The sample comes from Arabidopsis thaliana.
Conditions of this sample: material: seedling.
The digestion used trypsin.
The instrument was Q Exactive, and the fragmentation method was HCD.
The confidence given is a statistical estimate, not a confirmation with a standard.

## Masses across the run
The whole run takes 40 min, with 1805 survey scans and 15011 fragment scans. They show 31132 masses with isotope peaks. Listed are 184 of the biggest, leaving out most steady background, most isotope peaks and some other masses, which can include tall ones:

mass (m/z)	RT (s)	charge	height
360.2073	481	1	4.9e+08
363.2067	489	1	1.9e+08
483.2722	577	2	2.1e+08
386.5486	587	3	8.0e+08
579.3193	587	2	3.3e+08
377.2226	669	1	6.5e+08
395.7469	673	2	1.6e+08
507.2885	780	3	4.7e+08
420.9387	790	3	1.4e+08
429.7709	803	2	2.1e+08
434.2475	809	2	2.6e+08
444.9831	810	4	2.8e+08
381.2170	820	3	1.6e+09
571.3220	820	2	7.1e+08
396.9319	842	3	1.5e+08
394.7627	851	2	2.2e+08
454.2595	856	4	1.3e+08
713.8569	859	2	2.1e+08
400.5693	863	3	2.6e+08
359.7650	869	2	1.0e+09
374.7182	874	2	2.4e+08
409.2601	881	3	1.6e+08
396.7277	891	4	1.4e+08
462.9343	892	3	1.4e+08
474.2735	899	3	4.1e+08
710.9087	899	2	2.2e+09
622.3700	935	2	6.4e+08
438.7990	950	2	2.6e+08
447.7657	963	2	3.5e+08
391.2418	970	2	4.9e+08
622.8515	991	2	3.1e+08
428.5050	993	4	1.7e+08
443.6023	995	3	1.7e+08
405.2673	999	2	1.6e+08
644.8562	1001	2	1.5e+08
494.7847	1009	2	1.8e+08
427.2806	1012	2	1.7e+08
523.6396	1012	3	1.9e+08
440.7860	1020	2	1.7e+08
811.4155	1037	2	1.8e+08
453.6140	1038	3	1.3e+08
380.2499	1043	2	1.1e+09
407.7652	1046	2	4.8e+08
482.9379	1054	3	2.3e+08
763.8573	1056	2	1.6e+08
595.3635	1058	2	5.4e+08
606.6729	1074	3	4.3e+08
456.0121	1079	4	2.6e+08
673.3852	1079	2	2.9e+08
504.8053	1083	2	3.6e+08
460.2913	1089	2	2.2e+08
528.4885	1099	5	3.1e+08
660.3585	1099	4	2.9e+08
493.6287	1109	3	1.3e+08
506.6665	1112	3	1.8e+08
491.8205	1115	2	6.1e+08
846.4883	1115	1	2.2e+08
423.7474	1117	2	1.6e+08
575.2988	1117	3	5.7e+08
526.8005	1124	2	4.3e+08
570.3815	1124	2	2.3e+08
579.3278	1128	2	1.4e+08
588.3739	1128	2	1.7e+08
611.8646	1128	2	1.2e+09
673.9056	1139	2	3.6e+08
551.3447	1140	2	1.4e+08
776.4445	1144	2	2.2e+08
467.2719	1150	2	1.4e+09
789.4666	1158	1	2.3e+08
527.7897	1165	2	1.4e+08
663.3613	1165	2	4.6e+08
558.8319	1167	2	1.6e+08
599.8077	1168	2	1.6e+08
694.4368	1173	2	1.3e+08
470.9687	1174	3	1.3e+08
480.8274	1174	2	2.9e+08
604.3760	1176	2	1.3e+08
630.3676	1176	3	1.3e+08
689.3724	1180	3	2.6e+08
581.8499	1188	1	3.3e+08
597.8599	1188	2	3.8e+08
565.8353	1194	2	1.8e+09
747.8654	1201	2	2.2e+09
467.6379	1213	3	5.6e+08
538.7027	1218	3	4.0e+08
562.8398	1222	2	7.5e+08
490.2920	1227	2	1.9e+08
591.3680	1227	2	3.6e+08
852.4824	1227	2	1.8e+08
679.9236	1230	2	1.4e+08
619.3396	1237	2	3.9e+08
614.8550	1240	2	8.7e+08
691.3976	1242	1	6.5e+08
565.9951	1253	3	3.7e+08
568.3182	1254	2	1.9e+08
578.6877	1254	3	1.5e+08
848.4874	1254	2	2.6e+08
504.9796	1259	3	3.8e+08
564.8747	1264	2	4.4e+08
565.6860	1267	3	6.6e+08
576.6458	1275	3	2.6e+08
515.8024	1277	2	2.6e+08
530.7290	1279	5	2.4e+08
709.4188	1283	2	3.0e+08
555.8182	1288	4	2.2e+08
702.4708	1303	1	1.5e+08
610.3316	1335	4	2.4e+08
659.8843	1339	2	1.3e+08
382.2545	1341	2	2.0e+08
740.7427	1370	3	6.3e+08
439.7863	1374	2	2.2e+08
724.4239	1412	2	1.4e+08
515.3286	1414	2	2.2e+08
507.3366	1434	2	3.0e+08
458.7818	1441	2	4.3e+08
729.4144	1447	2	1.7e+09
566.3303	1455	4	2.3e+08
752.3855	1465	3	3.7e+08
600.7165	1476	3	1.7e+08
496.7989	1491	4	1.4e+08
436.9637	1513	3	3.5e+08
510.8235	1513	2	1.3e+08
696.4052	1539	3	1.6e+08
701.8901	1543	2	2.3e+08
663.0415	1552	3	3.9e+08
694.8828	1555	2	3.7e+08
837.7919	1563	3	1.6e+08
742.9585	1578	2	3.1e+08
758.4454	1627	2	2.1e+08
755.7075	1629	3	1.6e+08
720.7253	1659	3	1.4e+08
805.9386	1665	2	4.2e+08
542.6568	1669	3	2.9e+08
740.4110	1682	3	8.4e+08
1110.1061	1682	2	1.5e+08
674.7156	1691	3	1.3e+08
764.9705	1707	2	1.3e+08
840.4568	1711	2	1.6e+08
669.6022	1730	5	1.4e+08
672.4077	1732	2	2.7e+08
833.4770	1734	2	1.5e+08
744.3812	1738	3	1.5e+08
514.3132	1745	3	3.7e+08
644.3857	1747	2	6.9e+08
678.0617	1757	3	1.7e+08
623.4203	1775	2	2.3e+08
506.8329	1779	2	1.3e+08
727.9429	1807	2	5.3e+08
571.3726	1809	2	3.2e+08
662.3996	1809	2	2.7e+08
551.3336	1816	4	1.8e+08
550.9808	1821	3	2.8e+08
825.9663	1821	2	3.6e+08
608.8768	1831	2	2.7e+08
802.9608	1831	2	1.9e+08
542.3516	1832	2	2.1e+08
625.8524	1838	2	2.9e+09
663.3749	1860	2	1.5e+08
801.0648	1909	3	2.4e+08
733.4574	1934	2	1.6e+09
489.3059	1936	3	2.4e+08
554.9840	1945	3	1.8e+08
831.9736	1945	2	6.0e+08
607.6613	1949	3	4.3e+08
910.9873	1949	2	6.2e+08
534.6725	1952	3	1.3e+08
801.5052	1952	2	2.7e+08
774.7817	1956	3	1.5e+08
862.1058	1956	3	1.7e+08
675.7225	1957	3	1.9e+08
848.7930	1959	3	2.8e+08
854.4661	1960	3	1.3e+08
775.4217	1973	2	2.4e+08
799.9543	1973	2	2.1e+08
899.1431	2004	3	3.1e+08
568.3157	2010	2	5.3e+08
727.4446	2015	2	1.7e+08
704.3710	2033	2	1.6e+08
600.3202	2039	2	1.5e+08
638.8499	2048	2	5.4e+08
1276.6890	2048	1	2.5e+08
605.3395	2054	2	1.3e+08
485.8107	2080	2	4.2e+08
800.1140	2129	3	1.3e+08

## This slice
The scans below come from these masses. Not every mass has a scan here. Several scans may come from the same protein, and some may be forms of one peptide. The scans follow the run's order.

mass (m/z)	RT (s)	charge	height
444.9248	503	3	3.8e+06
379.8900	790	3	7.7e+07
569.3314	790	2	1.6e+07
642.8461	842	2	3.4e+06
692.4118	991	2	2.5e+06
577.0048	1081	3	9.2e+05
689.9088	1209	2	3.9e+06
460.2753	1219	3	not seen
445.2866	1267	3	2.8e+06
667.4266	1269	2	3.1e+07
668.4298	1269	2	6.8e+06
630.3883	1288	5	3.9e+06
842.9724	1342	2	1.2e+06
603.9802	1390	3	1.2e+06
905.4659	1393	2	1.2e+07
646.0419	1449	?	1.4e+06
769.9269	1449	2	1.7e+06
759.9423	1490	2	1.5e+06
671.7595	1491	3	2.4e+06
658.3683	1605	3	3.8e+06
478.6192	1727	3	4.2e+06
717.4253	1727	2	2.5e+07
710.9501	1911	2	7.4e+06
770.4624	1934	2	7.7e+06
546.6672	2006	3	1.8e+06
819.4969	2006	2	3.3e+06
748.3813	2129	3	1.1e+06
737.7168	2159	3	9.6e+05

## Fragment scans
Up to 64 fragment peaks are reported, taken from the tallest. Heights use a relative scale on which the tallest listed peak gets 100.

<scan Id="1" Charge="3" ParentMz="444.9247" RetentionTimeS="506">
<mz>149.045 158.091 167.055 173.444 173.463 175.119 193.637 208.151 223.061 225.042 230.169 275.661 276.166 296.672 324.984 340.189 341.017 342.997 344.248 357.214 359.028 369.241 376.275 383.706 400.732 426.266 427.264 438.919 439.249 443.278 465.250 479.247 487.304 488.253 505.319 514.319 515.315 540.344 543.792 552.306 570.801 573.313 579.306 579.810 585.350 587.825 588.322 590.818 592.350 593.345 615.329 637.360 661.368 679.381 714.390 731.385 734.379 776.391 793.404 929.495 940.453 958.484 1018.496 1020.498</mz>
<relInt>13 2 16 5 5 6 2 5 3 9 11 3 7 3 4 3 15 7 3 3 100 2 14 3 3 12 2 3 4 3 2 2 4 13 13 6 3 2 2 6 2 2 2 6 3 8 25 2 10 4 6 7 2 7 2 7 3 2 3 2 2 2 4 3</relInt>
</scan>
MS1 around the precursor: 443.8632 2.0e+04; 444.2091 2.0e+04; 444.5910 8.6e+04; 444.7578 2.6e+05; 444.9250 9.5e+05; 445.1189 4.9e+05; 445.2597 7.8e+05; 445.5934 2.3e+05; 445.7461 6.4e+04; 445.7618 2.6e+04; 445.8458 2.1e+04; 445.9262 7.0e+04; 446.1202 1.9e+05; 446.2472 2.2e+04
Peak annotations:
193.637: b1++
230.169: cleaved tag
340.189: y4++
376.275: y1
426.266: b2-NH3
438.919: p-H2O+++
439.249: p-NH3+++
465.250: y7-H2O++
479.247: b7++
487.304: y2-H2O
505.319: y2
540.344: b3
592.350: y3
637.360: b4-NH3
661.368: y4-H2O
679.381: y4
776.391: y5-NH3
929.495: y7-H2O
940.453: b7-NH3
Sequences that fit:
#1 (+229.16)-RGPNSSEK(+229.16) (0.99)

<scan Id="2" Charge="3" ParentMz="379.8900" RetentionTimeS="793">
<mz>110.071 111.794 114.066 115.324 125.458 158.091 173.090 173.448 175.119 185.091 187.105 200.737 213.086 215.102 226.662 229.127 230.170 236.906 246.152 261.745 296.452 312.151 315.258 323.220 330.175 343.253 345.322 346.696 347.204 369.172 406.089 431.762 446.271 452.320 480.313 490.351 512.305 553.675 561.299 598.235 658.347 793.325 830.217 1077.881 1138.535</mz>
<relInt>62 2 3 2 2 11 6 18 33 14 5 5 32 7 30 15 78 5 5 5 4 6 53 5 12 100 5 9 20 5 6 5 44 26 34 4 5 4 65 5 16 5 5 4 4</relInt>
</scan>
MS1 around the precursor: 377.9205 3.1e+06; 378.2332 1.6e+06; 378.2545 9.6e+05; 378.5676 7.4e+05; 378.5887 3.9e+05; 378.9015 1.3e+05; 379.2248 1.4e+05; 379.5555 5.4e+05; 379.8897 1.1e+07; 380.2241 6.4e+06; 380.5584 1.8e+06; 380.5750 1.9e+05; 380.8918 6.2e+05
Peak annotations:
110.071: immonium H
158.091: y1-NH3
173.090: int(TA)
175.119: y1
185.091: int(PD-CO)
187.105: int(DV-CO)
213.086: int(PD)
215.102: int(DV)
229.127: y2-NH3
230.170: cleaved tag
246.152: y2
315.258: a1
330.175: y3-NH3
343.253: b1
346.696: b4++
347.204: y3
446.271: y4
452.320: a2
480.313: b2
561.299: y5
658.347: y6
Sequences that fit:
#1 (+229.16)-LHPDVTAR (0.99)

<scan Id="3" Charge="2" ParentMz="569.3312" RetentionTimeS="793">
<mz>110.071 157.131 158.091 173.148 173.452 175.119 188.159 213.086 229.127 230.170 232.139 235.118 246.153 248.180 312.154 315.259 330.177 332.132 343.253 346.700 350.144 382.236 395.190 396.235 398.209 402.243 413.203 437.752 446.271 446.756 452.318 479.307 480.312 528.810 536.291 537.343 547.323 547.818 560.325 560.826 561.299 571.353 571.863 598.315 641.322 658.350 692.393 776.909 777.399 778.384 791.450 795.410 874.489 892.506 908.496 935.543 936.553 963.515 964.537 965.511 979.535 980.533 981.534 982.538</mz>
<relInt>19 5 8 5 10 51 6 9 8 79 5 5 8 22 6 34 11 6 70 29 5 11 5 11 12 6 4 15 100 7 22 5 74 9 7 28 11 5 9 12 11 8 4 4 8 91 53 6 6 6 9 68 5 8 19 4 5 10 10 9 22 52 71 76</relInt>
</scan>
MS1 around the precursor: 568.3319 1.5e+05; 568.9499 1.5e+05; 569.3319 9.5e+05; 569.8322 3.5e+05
The same neutral mass as scan 2, in a different charge state and at about the same time. Shared peaks include scan 2's b1, b2, b4++, y1, y2, y4, y5 and y6.
Peak annotations:
110.071: immonium H
158.091: y1-NH3
175.119: y1
213.086: int(PD)
229.127: y2-NH3
230.170: cleaved tag
235.118: int(HP)
246.153: y2
312.154: int(PDV)
315.259: a1
330.177: y3-NH3
343.253: b1
346.700: b4++
350.144: int(HPD)
396.235: b5++
398.209: y7++
413.203: int(PDVT)
437.752: b6-H2O++
446.271: y4
446.756: b6++
452.318: a2
480.312: b2
560.325: p-H2O++
560.826: p-H2O++ 13C
561.299: y5
641.322: y6-NH3
658.350: y6
692.393: b4
777.399: y7-H2O
778.384: y7-NH3
795.410: y7
874.489: b6-H2O
892.506: b6
Sequences that fit:
#1 (+229.16)-LHPDVTAR (0.99)

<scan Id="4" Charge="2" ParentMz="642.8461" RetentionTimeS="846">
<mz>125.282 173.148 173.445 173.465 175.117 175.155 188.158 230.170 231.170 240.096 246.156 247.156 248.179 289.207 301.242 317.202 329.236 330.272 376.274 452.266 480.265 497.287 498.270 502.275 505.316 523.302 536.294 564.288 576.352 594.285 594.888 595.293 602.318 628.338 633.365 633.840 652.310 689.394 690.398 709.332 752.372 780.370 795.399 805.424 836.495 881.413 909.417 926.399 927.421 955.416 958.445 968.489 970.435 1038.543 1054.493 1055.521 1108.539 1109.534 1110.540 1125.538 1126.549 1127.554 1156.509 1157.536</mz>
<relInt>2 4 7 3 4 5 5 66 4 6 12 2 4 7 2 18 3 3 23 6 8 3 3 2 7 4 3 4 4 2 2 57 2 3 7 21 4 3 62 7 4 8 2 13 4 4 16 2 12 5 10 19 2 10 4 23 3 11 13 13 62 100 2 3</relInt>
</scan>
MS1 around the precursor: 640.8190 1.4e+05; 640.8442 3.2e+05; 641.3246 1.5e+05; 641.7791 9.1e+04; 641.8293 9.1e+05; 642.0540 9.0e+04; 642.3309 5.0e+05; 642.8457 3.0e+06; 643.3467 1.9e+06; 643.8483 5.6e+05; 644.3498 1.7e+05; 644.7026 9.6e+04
Peak annotations:
230.170: cleaved tag
289.207: a1
317.202: b1
376.274: y1
452.266: a2
480.265: b2
505.316: y2
576.352: y3
595.293: b3
633.840: p-H2O++
652.310: b4
690.398: y5
709.332: b5
752.372: a6
780.370: b6
805.424: y6
881.413: a7
909.417: b7
968.489: y7
Sequences that fit:
#1 (+229.16)-SYDGGAEK(+229.16) (0.99)

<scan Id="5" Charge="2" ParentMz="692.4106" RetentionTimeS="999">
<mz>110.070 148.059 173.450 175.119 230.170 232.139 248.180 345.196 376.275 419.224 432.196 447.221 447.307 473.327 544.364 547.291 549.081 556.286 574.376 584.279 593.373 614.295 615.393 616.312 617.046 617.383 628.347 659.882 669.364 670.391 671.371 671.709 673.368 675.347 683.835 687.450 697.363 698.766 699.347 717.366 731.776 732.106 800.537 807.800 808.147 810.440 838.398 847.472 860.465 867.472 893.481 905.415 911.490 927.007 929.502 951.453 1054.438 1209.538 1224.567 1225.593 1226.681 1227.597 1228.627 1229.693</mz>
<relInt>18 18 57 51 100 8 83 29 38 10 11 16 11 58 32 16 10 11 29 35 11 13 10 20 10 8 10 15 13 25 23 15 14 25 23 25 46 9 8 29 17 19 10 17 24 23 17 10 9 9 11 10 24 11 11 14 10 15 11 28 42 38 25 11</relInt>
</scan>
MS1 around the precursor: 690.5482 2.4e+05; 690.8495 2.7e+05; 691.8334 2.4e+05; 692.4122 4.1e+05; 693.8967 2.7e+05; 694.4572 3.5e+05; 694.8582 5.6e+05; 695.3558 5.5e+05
Peak annotations:
110.070: immonium H
230.170: cleaved tag
376.275: y1
419.224: a2
447.221: b2
473.327: y2
556.286: a3
574.376: y3
584.279: b3
669.364: a4
687.450: y4
697.363: b4
800.537: y5
810.440: b5
893.481: b6-H2O
911.490: b6
Sequences that fit:
#1 (+229.16)-GC(+57.02)HLITPK(+229.16) (0.99)

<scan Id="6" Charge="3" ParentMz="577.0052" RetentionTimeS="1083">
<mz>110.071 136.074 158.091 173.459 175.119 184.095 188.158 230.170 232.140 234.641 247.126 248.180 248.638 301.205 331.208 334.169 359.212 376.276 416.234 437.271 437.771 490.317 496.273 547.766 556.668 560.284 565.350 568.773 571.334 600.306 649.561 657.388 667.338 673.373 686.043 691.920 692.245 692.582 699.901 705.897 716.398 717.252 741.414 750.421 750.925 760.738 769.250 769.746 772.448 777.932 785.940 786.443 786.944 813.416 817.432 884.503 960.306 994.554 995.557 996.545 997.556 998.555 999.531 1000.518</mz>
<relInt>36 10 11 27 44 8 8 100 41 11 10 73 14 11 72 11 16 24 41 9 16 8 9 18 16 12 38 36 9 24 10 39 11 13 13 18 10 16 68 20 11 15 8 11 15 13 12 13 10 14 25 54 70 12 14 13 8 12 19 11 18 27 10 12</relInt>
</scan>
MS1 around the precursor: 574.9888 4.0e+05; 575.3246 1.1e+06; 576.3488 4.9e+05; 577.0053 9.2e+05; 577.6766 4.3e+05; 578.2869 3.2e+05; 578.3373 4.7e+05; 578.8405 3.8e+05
Peak annotations:
158.091: y1-NH3
175.119: y1
230.170: cleaved tag
232.140: y2
301.205: b1
331.208: y3
416.234: b2
560.284: b4
565.350: b7++
571.334: p-NH3+++
600.306: y6
657.388: y11++
673.373: b5
699.901: b10++
705.897: y12-H2O++
772.448: b6
Sequences that fit:
#1 (+229.16)-AN(+0.98)SGLVK(+229.16)PGDVGR (0.99)

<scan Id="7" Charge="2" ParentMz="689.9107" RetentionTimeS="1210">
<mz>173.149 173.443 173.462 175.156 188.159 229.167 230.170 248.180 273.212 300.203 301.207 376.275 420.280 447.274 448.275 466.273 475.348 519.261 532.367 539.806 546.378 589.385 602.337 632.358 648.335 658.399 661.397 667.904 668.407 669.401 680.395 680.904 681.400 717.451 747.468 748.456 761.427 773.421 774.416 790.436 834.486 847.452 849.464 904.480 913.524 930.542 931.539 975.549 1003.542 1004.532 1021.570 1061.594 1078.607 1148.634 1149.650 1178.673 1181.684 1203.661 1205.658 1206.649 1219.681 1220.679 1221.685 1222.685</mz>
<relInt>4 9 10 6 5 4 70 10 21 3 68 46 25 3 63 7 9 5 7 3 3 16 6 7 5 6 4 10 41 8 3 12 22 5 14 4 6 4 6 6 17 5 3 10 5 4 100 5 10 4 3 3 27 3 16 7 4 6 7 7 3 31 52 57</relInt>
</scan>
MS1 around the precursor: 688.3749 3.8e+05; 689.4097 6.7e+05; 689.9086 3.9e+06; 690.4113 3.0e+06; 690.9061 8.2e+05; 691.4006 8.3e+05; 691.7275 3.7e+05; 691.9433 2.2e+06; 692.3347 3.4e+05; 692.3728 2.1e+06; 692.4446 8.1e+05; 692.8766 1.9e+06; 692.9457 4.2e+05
Peak annotations:
230.170: cleaved tag
273.212: a1
301.207: b1
376.275: y1
420.280: a2
448.275: b2
466.273: y8++
475.348: y2
532.367: y3
539.806: y9++
589.385: y4
632.358: b4
680.904: p-H2O++
681.400: p-NH3++
790.436: b6
834.486: y7
847.452: b7
904.480: b8
913.524: y8-H2O
931.539: y8
975.549: a9
1003.542: b9
1061.594: y9-NH3
1078.607: y9
Sequences that fit:
#1 (+229.16)-AFPSGTGGVK(+229.16) (0.99)

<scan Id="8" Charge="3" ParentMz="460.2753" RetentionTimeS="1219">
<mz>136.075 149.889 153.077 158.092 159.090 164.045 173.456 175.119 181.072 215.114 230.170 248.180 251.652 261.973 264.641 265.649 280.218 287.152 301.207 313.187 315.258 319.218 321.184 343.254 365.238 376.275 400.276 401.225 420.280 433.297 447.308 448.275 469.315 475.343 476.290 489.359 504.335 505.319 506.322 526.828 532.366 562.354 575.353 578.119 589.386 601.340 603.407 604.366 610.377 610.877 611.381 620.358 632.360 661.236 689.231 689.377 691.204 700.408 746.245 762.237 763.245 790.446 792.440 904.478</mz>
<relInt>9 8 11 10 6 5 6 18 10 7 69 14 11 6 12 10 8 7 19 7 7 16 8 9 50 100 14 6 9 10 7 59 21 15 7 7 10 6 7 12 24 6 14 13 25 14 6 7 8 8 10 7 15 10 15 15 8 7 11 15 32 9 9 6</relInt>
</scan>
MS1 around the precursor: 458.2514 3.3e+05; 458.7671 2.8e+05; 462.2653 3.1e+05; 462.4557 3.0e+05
The same neutral mass as scan 7, at another charge and at about the same time. Recurring here: scan 7's b1, b2, b4, b8, y1, y2, y3 and y4.
Peak annotations:
230.170: cleaved tag
301.207: b1
376.275: y1
420.280: a2
448.275: b2
475.343: y2
532.366: y3
589.386: y4
604.366: a4
632.360: b4
689.377: b5
904.478: b8
Sequences that fit:
#1 (+229.16)-AFPSGTGGVK(+229.16) (0.99)

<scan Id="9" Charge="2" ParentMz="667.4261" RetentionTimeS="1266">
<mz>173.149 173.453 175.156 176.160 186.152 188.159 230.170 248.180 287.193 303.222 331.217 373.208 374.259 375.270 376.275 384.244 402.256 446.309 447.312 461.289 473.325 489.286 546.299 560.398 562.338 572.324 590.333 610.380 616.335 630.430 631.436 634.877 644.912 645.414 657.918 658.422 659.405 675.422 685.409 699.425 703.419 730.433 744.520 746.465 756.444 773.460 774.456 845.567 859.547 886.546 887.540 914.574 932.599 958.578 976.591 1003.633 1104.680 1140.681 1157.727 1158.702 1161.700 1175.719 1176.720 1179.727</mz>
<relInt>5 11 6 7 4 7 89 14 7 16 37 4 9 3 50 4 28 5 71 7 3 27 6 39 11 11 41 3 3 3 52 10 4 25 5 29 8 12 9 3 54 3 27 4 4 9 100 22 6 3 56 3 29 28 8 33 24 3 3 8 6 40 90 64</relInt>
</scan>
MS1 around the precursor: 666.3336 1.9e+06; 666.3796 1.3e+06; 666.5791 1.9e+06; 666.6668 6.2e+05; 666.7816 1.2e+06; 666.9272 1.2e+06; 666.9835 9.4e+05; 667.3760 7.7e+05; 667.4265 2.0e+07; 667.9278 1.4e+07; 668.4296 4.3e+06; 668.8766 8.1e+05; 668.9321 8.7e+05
Peak annotations:
230.170: cleaved tag
303.222: a1
331.217: b1
373.208: int(ASTL)
374.259: a2
376.275: y1
384.244: b2-H2O
402.256: b2
447.312: y2
461.289: a3
489.286: b3
560.398: y3
562.338: a4
572.324: b4-H2O
590.333: b4
631.436: y4
658.422: p-H2O++
675.422: a5
685.409: b5-H2O
703.419: b5
744.520: y5
746.465: a6
756.444: b6-H2O
774.456: b6
845.567: y6
859.547: a7
887.540: b7
932.599: y7
958.578: b8
1003.633: y8
Sequences that fit:
#1 (+229.16)-TASTLAIAK(+229.16) (0.99)

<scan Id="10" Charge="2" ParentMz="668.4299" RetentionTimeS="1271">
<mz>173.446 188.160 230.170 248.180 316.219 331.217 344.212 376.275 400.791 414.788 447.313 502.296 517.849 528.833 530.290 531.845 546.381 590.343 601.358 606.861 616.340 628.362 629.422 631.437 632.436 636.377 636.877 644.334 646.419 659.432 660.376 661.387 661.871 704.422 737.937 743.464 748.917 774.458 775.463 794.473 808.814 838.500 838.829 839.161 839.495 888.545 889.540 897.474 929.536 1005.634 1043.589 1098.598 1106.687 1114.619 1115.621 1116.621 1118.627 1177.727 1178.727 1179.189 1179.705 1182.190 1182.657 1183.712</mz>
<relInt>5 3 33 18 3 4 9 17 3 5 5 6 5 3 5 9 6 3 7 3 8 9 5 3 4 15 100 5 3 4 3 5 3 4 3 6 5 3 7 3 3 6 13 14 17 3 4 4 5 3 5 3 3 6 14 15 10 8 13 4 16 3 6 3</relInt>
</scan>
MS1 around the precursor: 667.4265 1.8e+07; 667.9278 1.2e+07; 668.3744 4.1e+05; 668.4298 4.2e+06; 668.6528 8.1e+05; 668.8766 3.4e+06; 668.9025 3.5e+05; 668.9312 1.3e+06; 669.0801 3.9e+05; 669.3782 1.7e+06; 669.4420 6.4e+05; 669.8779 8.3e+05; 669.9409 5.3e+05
Peak annotations:
230.170: cleaved tag
316.219: y4++
331.217: b1
376.275: y1
447.313: y2
590.343: b4
631.437: y4
632.436: y4 13C
774.458: b6
775.463: b6 13C
Sequences that fit:
#1 (+229.16)-TASTLAIAK(+229.16) at M+2 (0.75)

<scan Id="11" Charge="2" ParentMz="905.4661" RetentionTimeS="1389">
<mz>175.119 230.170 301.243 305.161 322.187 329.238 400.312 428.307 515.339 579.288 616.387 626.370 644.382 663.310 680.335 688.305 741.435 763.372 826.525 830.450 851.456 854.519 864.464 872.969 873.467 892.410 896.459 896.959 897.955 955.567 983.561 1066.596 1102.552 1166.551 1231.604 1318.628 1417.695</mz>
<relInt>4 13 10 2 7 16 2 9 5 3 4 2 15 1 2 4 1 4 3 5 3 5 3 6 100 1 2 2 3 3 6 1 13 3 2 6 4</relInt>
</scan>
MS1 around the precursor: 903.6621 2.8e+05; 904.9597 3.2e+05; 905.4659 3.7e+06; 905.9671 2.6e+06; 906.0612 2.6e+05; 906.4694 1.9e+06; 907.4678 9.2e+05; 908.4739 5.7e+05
Peak annotations:
175.119: y1
230.170: cleaved tag
301.243: a1
305.161: y2-NH3
322.187: y2
329.238: b1
400.312: a2
428.307: b2
515.339: b3
579.288: y4
616.387: a4
626.370: b4-H2O
644.382: b4
663.310: y5-NH3
680.335: y5
741.435: b5
763.372: y6-CH4SO
826.525: a6
854.519: b6
873.467: p-CH4SO++
892.410: y7-CH4SO
896.459: p-H2O++
896.959: p-NH3++
955.567: a7
983.561: b7
1066.596: b8-CH4SO
1102.552: y9-CH4SO
1166.551: y9
1318.628: y11-CH4SO
1417.695: y12-CH4SO
Sequences that fit:
#1 (+229.16)-VVSEPIEM(+15.99)TQEFR (0.99)

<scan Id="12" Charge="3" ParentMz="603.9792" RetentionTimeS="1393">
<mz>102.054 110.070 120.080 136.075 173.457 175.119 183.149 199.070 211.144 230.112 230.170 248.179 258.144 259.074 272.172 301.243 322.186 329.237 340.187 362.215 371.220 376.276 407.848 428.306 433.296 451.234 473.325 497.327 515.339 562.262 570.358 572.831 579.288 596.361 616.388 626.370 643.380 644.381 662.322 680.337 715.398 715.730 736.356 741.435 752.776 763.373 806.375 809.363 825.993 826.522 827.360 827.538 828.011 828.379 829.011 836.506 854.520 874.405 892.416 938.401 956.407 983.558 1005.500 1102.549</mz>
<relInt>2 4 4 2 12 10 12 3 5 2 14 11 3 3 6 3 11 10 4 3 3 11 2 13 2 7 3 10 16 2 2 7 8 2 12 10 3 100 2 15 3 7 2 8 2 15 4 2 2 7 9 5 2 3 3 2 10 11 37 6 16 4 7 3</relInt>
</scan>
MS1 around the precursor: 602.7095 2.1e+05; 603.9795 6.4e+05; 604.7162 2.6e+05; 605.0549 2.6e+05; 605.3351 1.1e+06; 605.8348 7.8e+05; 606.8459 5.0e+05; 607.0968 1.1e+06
Same neutral mass as scan 11, at another charge and at about the same time. Recurring here: scan 11's b4, b5, b6, b7, y1, y2, y4 and y5.
Peak annotations:
102.054: immonium E
120.080: immonium F
175.119: y1
183.149: int(PI-CO)
211.144: int(PI)
230.112: int(TQ)
230.170: cleaved tag
301.243: a1
322.186: y2
329.237: b1
340.187: int(EPI)
428.306: b2
451.234: y3
497.327: b3-H2O
515.339: b3
562.262: y4-NH3
579.288: y4
616.388: a4
626.370: b4-H2O
644.381: b4
662.322: y5-H2O
680.337: y5
741.435: b5
763.373: y6-CH4SO
809.363: y6-H2O
826.522: a6
827.360: y6
836.506: b6-H2O
854.520: b6
892.416: y7-CH4SO
938.401: y7-H2O
956.407: y7
983.558: b7
1005.500: y8-CH4SO
1102.549: y9-CH4SO
Sequences that fit:
#1 (+229.16)-VVSEPIEM(+15.99)TQEFR (0.99)

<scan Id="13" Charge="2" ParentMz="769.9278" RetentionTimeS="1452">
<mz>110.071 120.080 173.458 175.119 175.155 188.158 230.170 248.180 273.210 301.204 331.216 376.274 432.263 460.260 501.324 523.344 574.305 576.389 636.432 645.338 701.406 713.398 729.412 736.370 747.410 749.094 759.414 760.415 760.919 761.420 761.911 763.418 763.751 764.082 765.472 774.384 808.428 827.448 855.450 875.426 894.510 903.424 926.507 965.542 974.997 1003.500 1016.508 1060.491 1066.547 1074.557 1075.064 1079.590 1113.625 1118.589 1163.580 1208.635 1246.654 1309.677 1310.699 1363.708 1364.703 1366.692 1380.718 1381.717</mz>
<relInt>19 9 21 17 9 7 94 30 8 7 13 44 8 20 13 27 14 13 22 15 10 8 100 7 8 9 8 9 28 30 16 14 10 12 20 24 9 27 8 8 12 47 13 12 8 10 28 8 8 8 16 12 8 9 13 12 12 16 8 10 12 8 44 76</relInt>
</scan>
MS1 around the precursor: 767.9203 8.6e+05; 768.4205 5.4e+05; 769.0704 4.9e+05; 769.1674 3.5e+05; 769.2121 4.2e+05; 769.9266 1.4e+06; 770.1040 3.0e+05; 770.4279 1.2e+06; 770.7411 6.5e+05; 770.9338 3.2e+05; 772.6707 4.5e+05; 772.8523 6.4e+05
Peak annotations:
120.080: immonium F
230.170: cleaved tag
331.216: b1
376.274: y1
432.263: a2
460.260: b2
523.344: y2
574.305: b3
636.432: y3
645.338: b4
760.919: p-H2O++
761.420: p-NH3++
765.472: y4
774.384: b5
875.426: a6
894.510: y5
903.424: b6
965.542: y6
1016.508: b7
1079.590: y7
1163.580: b8
1208.635: y8
Sequences that fit:
#1 (+229.16)-TENAEEIFK(+229.16) (0.99)

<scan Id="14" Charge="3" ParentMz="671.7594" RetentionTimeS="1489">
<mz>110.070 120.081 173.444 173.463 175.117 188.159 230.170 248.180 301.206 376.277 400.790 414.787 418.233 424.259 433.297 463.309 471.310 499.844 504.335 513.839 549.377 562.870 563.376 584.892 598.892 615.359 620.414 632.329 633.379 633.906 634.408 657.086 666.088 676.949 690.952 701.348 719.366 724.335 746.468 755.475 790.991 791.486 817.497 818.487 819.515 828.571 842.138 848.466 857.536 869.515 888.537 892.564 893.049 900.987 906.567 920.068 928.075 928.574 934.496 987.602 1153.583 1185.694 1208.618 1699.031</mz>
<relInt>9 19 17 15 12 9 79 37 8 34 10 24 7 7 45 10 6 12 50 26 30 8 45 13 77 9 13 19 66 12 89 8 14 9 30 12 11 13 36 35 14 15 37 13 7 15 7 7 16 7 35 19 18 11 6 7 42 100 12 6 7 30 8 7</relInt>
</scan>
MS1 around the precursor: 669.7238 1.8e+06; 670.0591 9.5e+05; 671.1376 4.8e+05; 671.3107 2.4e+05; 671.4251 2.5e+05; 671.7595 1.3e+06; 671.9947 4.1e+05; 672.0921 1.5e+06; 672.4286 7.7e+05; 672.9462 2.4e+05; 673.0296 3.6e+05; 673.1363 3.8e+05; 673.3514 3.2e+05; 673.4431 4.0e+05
Peak annotations:
230.170: cleaved tag
301.206: b1
376.277: y1
414.787: b4++
433.297: y2
463.309: b5++
471.310: b3
504.335: y3
513.839: b6++
563.376: b7++
598.892: b8++
615.359: y4-H2O
633.379: y4
634.408: b9++
666.088: p-NH3+++
690.952: b10++
746.468: y5
755.475: b11++
790.991: b12++
791.486: b12++ 13C
817.497: y6
819.515: b13++
828.571: b4
888.537: y7
987.602: y8
1185.694: y10
Sequences that fit:
#1 (+229.16)-AGLK(+229.16)PTVAAIEAGK(+229.16) (0.99)

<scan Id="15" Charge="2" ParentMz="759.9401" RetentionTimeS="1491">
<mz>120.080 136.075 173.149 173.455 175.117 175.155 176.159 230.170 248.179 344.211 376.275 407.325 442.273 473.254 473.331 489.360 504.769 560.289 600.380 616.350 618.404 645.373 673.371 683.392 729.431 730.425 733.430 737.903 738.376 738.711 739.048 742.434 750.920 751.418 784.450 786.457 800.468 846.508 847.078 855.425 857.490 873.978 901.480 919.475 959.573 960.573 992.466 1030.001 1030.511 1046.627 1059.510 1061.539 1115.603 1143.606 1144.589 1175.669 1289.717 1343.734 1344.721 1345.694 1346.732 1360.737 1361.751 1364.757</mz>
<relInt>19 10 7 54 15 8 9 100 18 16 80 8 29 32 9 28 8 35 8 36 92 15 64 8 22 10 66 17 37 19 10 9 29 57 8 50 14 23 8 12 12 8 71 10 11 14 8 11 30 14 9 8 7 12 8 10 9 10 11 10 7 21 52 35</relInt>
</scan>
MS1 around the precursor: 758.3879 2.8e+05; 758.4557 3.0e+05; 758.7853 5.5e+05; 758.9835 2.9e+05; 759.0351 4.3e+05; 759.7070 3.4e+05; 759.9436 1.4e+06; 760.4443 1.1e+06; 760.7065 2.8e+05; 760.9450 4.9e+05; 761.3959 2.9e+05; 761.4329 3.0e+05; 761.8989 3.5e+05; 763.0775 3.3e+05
Peak annotations:
230.170: cleaved tag
344.211: b1
376.275: y1
473.254: b2
489.360: y2
560.289: b3
618.404: y3
645.373: a4
673.371: b4
733.430: y4
751.418: p-NH3++
786.457: b5
846.508: y5
901.480: b6
1030.511: b7
1046.627: y7
1143.606: b8
1175.669: y8
Sequences that fit:
#1 (+229.16)-NESLIN(+0.98)ELK(+229.16) (0.99)

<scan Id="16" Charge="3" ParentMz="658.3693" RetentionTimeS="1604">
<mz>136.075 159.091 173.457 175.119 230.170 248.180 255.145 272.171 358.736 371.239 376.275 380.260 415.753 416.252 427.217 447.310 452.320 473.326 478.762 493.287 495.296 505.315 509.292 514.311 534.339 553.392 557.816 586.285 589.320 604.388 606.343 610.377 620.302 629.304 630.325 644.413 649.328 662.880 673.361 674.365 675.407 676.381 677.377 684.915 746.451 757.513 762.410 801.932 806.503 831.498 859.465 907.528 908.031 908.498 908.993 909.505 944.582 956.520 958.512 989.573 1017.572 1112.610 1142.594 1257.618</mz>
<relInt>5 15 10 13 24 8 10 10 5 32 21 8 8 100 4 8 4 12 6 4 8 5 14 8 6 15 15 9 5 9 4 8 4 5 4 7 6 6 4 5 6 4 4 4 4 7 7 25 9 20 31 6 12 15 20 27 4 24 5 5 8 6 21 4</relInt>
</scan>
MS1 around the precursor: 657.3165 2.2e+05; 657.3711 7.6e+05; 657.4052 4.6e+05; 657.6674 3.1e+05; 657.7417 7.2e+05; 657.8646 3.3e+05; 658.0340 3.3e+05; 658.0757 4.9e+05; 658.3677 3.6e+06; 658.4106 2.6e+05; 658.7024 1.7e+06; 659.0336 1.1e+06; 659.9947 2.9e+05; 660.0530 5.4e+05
Peak annotations:
136.075: immonium Y
159.091: immonium W
175.119: y1
230.170: cleaved tag
255.145: y2-NH3
272.171: y2
358.736: b2++
371.239: y3
416.252: b3++
478.762: y8++
509.292: b4++
557.816: b5++
586.285: int(PPLYD)
606.343: b6++
620.302: y10-H2O++
649.328: y5
662.880: b7++
762.410: y6
801.932: b9++
831.498: b3
859.465: y7
956.520: y8
989.573: a4
1017.572: b4
1142.594: y9
1257.618: y10
Sequences that fit:
#1 (+229.16)-K(+229.16)EDWPPLYDVPR (0.99)

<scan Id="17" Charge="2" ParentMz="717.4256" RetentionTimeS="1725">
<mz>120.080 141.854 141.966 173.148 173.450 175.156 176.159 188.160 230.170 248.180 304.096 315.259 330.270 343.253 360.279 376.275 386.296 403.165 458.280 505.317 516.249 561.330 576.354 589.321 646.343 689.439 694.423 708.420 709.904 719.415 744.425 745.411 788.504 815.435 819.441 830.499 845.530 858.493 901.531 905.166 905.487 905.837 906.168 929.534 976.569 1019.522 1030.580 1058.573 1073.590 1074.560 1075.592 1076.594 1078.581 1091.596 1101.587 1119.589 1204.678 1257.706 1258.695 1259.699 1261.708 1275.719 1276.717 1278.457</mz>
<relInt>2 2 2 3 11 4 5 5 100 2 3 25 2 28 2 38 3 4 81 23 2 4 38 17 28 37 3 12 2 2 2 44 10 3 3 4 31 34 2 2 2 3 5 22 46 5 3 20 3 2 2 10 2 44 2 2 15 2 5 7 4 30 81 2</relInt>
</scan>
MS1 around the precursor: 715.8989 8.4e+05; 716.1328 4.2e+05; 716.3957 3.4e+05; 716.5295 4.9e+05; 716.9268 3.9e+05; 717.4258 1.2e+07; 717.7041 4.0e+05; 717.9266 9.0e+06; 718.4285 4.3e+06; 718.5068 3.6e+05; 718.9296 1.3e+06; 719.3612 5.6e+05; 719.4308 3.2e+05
Peak annotations:
230.170: cleaved tag
304.096: int(DMG)
315.259: a1
343.253: b1
376.275: y1
403.165: int(DMGV)
458.280: b2
505.317: y2
561.330: a3
576.354: y3
589.321: b3
646.343: b4
689.439: y4
708.420: p-H2O++
745.411: b5
788.504: y5
830.499: a6
845.530: y6
858.493: b6
901.531: a7
929.534: b7
976.569: y7
1030.580: a8
1058.573: b8
1073.590: y8-H2O
1074.560: y8-NH3
1091.596: y8
Sequences that fit:
#1 (+229.16)-IDMGVLAEK(+229.16) (0.99)

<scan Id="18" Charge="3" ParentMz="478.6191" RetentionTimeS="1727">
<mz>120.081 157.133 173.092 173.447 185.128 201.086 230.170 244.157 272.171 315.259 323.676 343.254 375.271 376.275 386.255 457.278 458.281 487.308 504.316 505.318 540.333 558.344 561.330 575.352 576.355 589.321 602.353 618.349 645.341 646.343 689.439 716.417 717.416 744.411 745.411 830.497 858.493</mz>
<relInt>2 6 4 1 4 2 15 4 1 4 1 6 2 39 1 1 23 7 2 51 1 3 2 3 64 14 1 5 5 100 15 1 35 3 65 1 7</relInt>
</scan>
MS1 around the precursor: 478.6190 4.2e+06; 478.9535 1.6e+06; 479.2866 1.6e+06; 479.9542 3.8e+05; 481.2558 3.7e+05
The same neutral mass as scan 17, at another charge and at about the same time. The peaks in common include scan 17's b3, b4, b5, b6, y1, y2, y3 and y4.
Peak annotations:
157.133: int(LA-CO)
173.092: int(AE-CO)
185.128: int(LA)
201.086: int(AE)
230.170: cleaved tag
244.157: y2-H2O++
315.259: a1
343.254: b1
376.275: y1
458.281: b2
487.308: y2-H2O
505.318: y2
558.344: y3-H2O
561.330: a3
576.355: y3
589.321: b3
618.349: a4
646.343: b4
689.439: y4
717.416: a5
745.411: b5
830.497: a6
858.493: b6
Sequences that fit:
#1 (+229.16)-IDMGVLAEK(+229.16) (0.99)

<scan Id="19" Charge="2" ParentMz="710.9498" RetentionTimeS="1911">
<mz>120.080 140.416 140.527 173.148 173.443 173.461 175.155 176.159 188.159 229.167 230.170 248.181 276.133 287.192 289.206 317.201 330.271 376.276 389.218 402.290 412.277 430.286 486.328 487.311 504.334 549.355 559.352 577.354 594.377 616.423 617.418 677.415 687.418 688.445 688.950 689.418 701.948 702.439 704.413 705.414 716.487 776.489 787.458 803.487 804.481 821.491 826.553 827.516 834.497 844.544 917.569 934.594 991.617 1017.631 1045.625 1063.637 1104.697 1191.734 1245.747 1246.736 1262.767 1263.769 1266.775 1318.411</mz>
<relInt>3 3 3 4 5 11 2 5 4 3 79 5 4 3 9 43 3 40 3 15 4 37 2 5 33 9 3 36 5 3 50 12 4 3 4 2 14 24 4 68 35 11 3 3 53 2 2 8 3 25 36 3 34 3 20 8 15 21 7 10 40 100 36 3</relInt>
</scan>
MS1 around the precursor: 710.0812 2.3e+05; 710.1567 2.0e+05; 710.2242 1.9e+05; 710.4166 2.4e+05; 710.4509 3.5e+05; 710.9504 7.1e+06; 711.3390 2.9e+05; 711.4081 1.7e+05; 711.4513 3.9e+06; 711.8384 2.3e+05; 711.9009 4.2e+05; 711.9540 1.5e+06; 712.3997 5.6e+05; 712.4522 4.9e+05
Peak annotations:
120.080: immonium F
230.170: cleaved tag
276.133: int(FQ)
289.206: a1
317.201: b1
376.276: y1
389.218: int(LFQ)
402.290: a2
412.277: b2-H2O
430.286: b2
486.328: y2-H2O
487.311: y2-NH3
504.334: y2
549.355: a3
577.354: b3
617.418: y3
677.415: a4
701.948: p-H2O++
702.439: p-NH3++
705.414: b4
716.487: y4
776.489: a5
787.458: b5-NH3
804.481: b5
827.516: y5-NH3
844.544: y5
917.569: b6
991.617: y6
1017.631: a7
1045.625: b7
1104.697: y7
Sequences that fit:
#1 (+229.16)-SLFQVLQK(+229.16) (0.99)

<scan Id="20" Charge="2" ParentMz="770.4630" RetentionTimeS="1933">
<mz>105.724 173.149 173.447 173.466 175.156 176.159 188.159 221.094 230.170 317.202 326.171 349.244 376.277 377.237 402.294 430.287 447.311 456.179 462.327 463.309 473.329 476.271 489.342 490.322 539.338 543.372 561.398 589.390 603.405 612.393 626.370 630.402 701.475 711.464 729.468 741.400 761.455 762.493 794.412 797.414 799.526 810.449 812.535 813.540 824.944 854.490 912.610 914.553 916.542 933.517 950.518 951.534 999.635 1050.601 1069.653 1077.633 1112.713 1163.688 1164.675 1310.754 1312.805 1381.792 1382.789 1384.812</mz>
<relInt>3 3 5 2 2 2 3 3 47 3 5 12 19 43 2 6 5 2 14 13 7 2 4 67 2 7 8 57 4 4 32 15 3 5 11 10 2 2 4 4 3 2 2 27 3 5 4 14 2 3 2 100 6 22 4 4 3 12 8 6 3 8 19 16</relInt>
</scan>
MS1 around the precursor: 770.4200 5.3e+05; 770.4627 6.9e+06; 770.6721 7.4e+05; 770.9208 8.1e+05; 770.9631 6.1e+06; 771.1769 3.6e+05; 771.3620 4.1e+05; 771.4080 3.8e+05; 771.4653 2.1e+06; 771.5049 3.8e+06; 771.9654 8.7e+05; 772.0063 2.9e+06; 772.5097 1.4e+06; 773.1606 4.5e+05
Peak annotations:
230.170: cleaved tag
326.171: int(PLD)
349.244: a1
376.277: y1
377.237: b1
462.327: a2
463.309: y2
476.271: y6++
490.322: b2
561.398: a3
589.390: b3
626.370: y3
741.400: y4
761.455: p-H2O++
799.526: b5
854.490: y5
914.553: b6
933.517: y6-H2O
951.534: y6
1050.601: y7
1163.688: y8
Sequences that fit:
#1 (+229.16)-FIVPLDYSK(+229.16) (0.99)

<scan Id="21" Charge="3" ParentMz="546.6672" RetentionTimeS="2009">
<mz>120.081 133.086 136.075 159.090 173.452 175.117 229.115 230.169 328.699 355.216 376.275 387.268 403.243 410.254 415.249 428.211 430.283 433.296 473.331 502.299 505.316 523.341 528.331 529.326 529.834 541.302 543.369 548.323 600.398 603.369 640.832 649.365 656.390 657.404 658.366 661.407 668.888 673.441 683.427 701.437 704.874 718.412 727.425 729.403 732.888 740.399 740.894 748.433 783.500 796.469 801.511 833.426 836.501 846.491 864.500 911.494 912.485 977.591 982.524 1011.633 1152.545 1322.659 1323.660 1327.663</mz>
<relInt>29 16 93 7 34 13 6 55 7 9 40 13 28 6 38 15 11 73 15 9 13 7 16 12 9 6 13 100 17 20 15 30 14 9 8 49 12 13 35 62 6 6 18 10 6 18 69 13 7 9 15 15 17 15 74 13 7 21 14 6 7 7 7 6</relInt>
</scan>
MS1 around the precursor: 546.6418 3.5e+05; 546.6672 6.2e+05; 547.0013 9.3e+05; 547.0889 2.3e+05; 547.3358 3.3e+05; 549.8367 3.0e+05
Peak annotations:
136.075: immonium Y
230.169: cleaved tag
376.275: y1
430.283: b2
433.296: y2
543.369: b3
548.323: y3
661.407: y4
673.441: a5
683.427: b5-H2O
701.437: b5
836.501: a6
846.491: b6-H2O
864.500: b6
977.591: b7
Sequences that fit:
#1 (+229.16)-LSIGTYLLDGK(+229.16) (0.99)

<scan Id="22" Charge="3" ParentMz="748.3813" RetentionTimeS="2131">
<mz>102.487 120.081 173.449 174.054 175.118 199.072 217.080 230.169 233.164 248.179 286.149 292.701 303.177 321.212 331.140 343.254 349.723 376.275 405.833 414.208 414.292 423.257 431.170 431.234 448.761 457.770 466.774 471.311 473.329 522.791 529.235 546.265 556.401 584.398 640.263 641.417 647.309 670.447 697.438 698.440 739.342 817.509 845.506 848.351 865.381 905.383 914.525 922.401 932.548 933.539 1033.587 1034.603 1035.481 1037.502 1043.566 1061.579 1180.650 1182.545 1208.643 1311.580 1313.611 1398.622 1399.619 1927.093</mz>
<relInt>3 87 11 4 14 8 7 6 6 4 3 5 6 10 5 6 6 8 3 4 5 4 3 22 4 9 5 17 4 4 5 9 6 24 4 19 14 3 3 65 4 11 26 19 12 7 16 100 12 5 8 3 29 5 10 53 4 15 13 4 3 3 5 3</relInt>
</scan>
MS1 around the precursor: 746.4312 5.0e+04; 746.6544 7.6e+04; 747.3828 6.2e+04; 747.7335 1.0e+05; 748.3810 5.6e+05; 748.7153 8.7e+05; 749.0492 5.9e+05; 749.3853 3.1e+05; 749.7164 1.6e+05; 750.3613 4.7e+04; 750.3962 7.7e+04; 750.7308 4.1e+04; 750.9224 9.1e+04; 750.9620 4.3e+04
Peak annotations:
120.081: immonium F
175.118: y1
199.072: int(SE-H2O)
217.080: int(SE)
230.169: cleaved tag
286.149: y2-NH3
303.177: y2
343.254: b1
414.208: y3-NH3
414.292: b2
431.234: y3
471.311: b3
529.235: y4-NH3
546.265: y4
556.401: a4
584.398: b4
641.417: b5
647.309: y5
670.447: a6
698.440: b6
817.509: a7
845.506: b7
848.351: y6-NH3
865.381: y6
905.383: y7-NH3
914.525: b8-H2O
922.401: y7
932.548: b8
1033.587: a9
1035.481: y8
1043.566: b9-H2O
1061.579: b9
1180.650: a10
1182.545: y9
1208.643: b10
1311.580: y10
1398.622: y11
1399.619: y11 13C
Sequences that fit:
#1 (+229.16)-LAGIGGFSEFLGW(+31.99)TDQQR (0.90)

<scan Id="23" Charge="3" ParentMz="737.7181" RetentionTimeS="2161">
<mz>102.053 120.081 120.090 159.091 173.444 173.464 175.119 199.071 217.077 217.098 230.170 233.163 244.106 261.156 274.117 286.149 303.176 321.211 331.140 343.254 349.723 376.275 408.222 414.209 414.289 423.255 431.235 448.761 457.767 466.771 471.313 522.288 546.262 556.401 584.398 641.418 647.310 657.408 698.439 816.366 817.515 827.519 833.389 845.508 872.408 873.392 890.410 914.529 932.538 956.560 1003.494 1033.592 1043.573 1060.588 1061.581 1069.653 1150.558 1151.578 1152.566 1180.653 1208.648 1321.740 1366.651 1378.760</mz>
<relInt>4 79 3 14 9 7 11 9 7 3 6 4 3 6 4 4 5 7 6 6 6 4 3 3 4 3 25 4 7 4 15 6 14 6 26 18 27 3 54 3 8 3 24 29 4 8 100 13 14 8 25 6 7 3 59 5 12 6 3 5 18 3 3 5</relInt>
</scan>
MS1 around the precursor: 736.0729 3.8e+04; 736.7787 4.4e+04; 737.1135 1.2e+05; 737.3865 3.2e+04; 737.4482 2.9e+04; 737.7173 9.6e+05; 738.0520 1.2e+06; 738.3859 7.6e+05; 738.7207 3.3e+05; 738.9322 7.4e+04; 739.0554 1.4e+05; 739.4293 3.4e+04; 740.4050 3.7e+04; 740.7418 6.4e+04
Relative to scan 22, this peptide measures about 31.99 Da lighter. Shared peaks include that scan's b8, b9, b10, y1, y2, y3, y4 and y5. Moved by the same mass: scan 22's y6 to 833.389, y7 to 890.410, y8 to 1003.494, y9 to 1150.558.
Peak annotations:
102.053: immonium E
120.081: immonium F
159.091: immonium W
175.119: y1
230.170: cleaved tag
244.106: int(GW)
286.149: y2-NH3
303.176: y2
343.254: b1
414.209: y3-NH3
414.289: b2
431.235: y3
471.313: b3
546.262: y4
556.401: a4
584.398: b4
641.418: b5
647.310: y5
698.439: b6
816.366: y6-NH3
817.515: a7
833.389: y6
845.508: b7
872.408: y7-H2O
873.392: y7-NH3
890.410: y7
914.529: b8-H2O
932.538: b8
1003.494: y8
1033.592: a9
1043.573: b9-H2O
1061.581: b9
1150.558: y9
1180.653: a10
1208.648: b10
1321.740: b11
1378.760: b12
Sequences that fit:
#1 (+229.16)-LAGIGGFSEFLGWTDQQR (0.99)

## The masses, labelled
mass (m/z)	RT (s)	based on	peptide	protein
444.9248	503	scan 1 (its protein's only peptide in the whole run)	(+229.16)-RGPNSSEK(+229.16)	RPS30A (rests on one peptide)
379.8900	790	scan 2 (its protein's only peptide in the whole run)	(+229.16)-LHPDVTAR	Large ribosomal subunit protein bL9c (A0A7G2EQ94) (rests on one peptide)
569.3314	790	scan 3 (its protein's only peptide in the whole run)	(+229.16)-LHPDVTAR	Large ribosomal subunit protein bL9c (A0A7G2EQ94) (rests on one peptide)
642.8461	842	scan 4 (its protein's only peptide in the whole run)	(+229.16)-SYDGGAEK(+229.16)	GGR (rests on one peptide)
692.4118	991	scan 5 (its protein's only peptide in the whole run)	(+229.16)-GC(+57.02)HLITPK(+229.16)	Uncharacterized protein (A0A654EDN6) (rests on one peptide)
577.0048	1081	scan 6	(+229.16)-AN(+0.98)SGLVK(+229.16)PGDVGR	CRR42
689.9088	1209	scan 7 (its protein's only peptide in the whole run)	(+229.16)-AFPSGTGGVK(+229.16)	BCAT4 (rests on one peptide)
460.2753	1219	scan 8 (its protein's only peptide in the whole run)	(+229.16)-AFPSGTGGVK(+229.16)	BCAT4 (rests on one peptide)
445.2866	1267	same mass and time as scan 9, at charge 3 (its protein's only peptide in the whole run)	(+229.16)-TASTLAIAK(+229.16)	CCT7 (rests on one peptide)
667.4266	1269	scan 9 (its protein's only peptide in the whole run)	(+229.16)-TASTLAIAK(+229.16)	CCT7 (rests on one peptide)
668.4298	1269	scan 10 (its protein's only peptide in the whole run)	(+229.16)-TASTLAIAK(+229.16) at M+2 (uncertain)	CCT7, if the peptide is right (rests on one peptide)
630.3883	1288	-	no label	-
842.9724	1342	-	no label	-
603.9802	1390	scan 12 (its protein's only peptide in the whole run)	(+229.16)-VVSEPIEM(+15.99)TQEFR	NAD9 (rests on one peptide)
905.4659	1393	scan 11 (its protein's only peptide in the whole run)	(+229.16)-VVSEPIEM(+15.99)TQEFR	NAD9 (rests on one peptide)
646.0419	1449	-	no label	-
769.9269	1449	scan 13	(+229.16)-TENAEEIFK(+229.16)	BPG2
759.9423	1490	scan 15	(+229.16)-NESLIN(+0.98)ELK(+229.16)	DXR
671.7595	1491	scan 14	(+229.16)-AGLK(+229.16)PTVAAIEAGK(+229.16)	DXR
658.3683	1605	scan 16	(+229.16)-K(+229.16)EDWPPLYDVPR	F2A19.140
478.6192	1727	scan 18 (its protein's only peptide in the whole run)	(+229.16)-IDMGVLAEK(+229.16)	TIF3E1 (rests on one peptide)
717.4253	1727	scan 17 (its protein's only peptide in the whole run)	(+229.16)-IDMGVLAEK(+229.16)	TIF3E1 (rests on one peptide)
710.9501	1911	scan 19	(+229.16)-SLFQVLQK(+229.16)	BPG2
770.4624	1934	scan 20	(+229.16)-FIVPLDYSK(+229.16)	F2A19.140
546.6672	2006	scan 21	(+229.16)-LSIGTYLLDGK(+229.16)	CRR42
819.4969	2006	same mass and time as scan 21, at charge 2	(+229.16)-LSIGTYLLDGK(+229.16)	CRR42
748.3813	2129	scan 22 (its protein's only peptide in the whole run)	(+229.16)-LAGIGGFSEFLGW(+31.99)TDQQR	STR11 (rests on one peptide)
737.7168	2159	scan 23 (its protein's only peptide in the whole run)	(+229.16)-LAGIGGFSEFLGWTDQQR	STR11 (rests on one peptide)

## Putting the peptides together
- Scans 6 and 21: 2 peptides of Protein CHLORORESPIRATORY REDUCTION 42, chloroplastic (CRR42, F4K6X0). These scans cover residues 72-84 and 98-108 of its 121 residues.
- Scans 13 and 19: 2 peptides of GTP-binding protein BRASSINAZOLE INSENSITIVE PALE GREEN 2, chloroplastic (BPG2, Q8W4I6). These scans cover residues 308-315 and 526-534 of its 660 residues.
- Scans 14 and 15: 2 peptides of 1-deoxy-D-xylulose 5-phosphate reductoisomerase, chloroplastic (DXR, Q9XFS9). These scans cover residues 137-145 and 184-197 of its 477 residues.
- Scans 16 and 20: 2 peptides of AT3g61540/F2A19_140 (F2A19.140, Q9M314). These scans cover residues 87-95 and 435-446 of its 515 residues.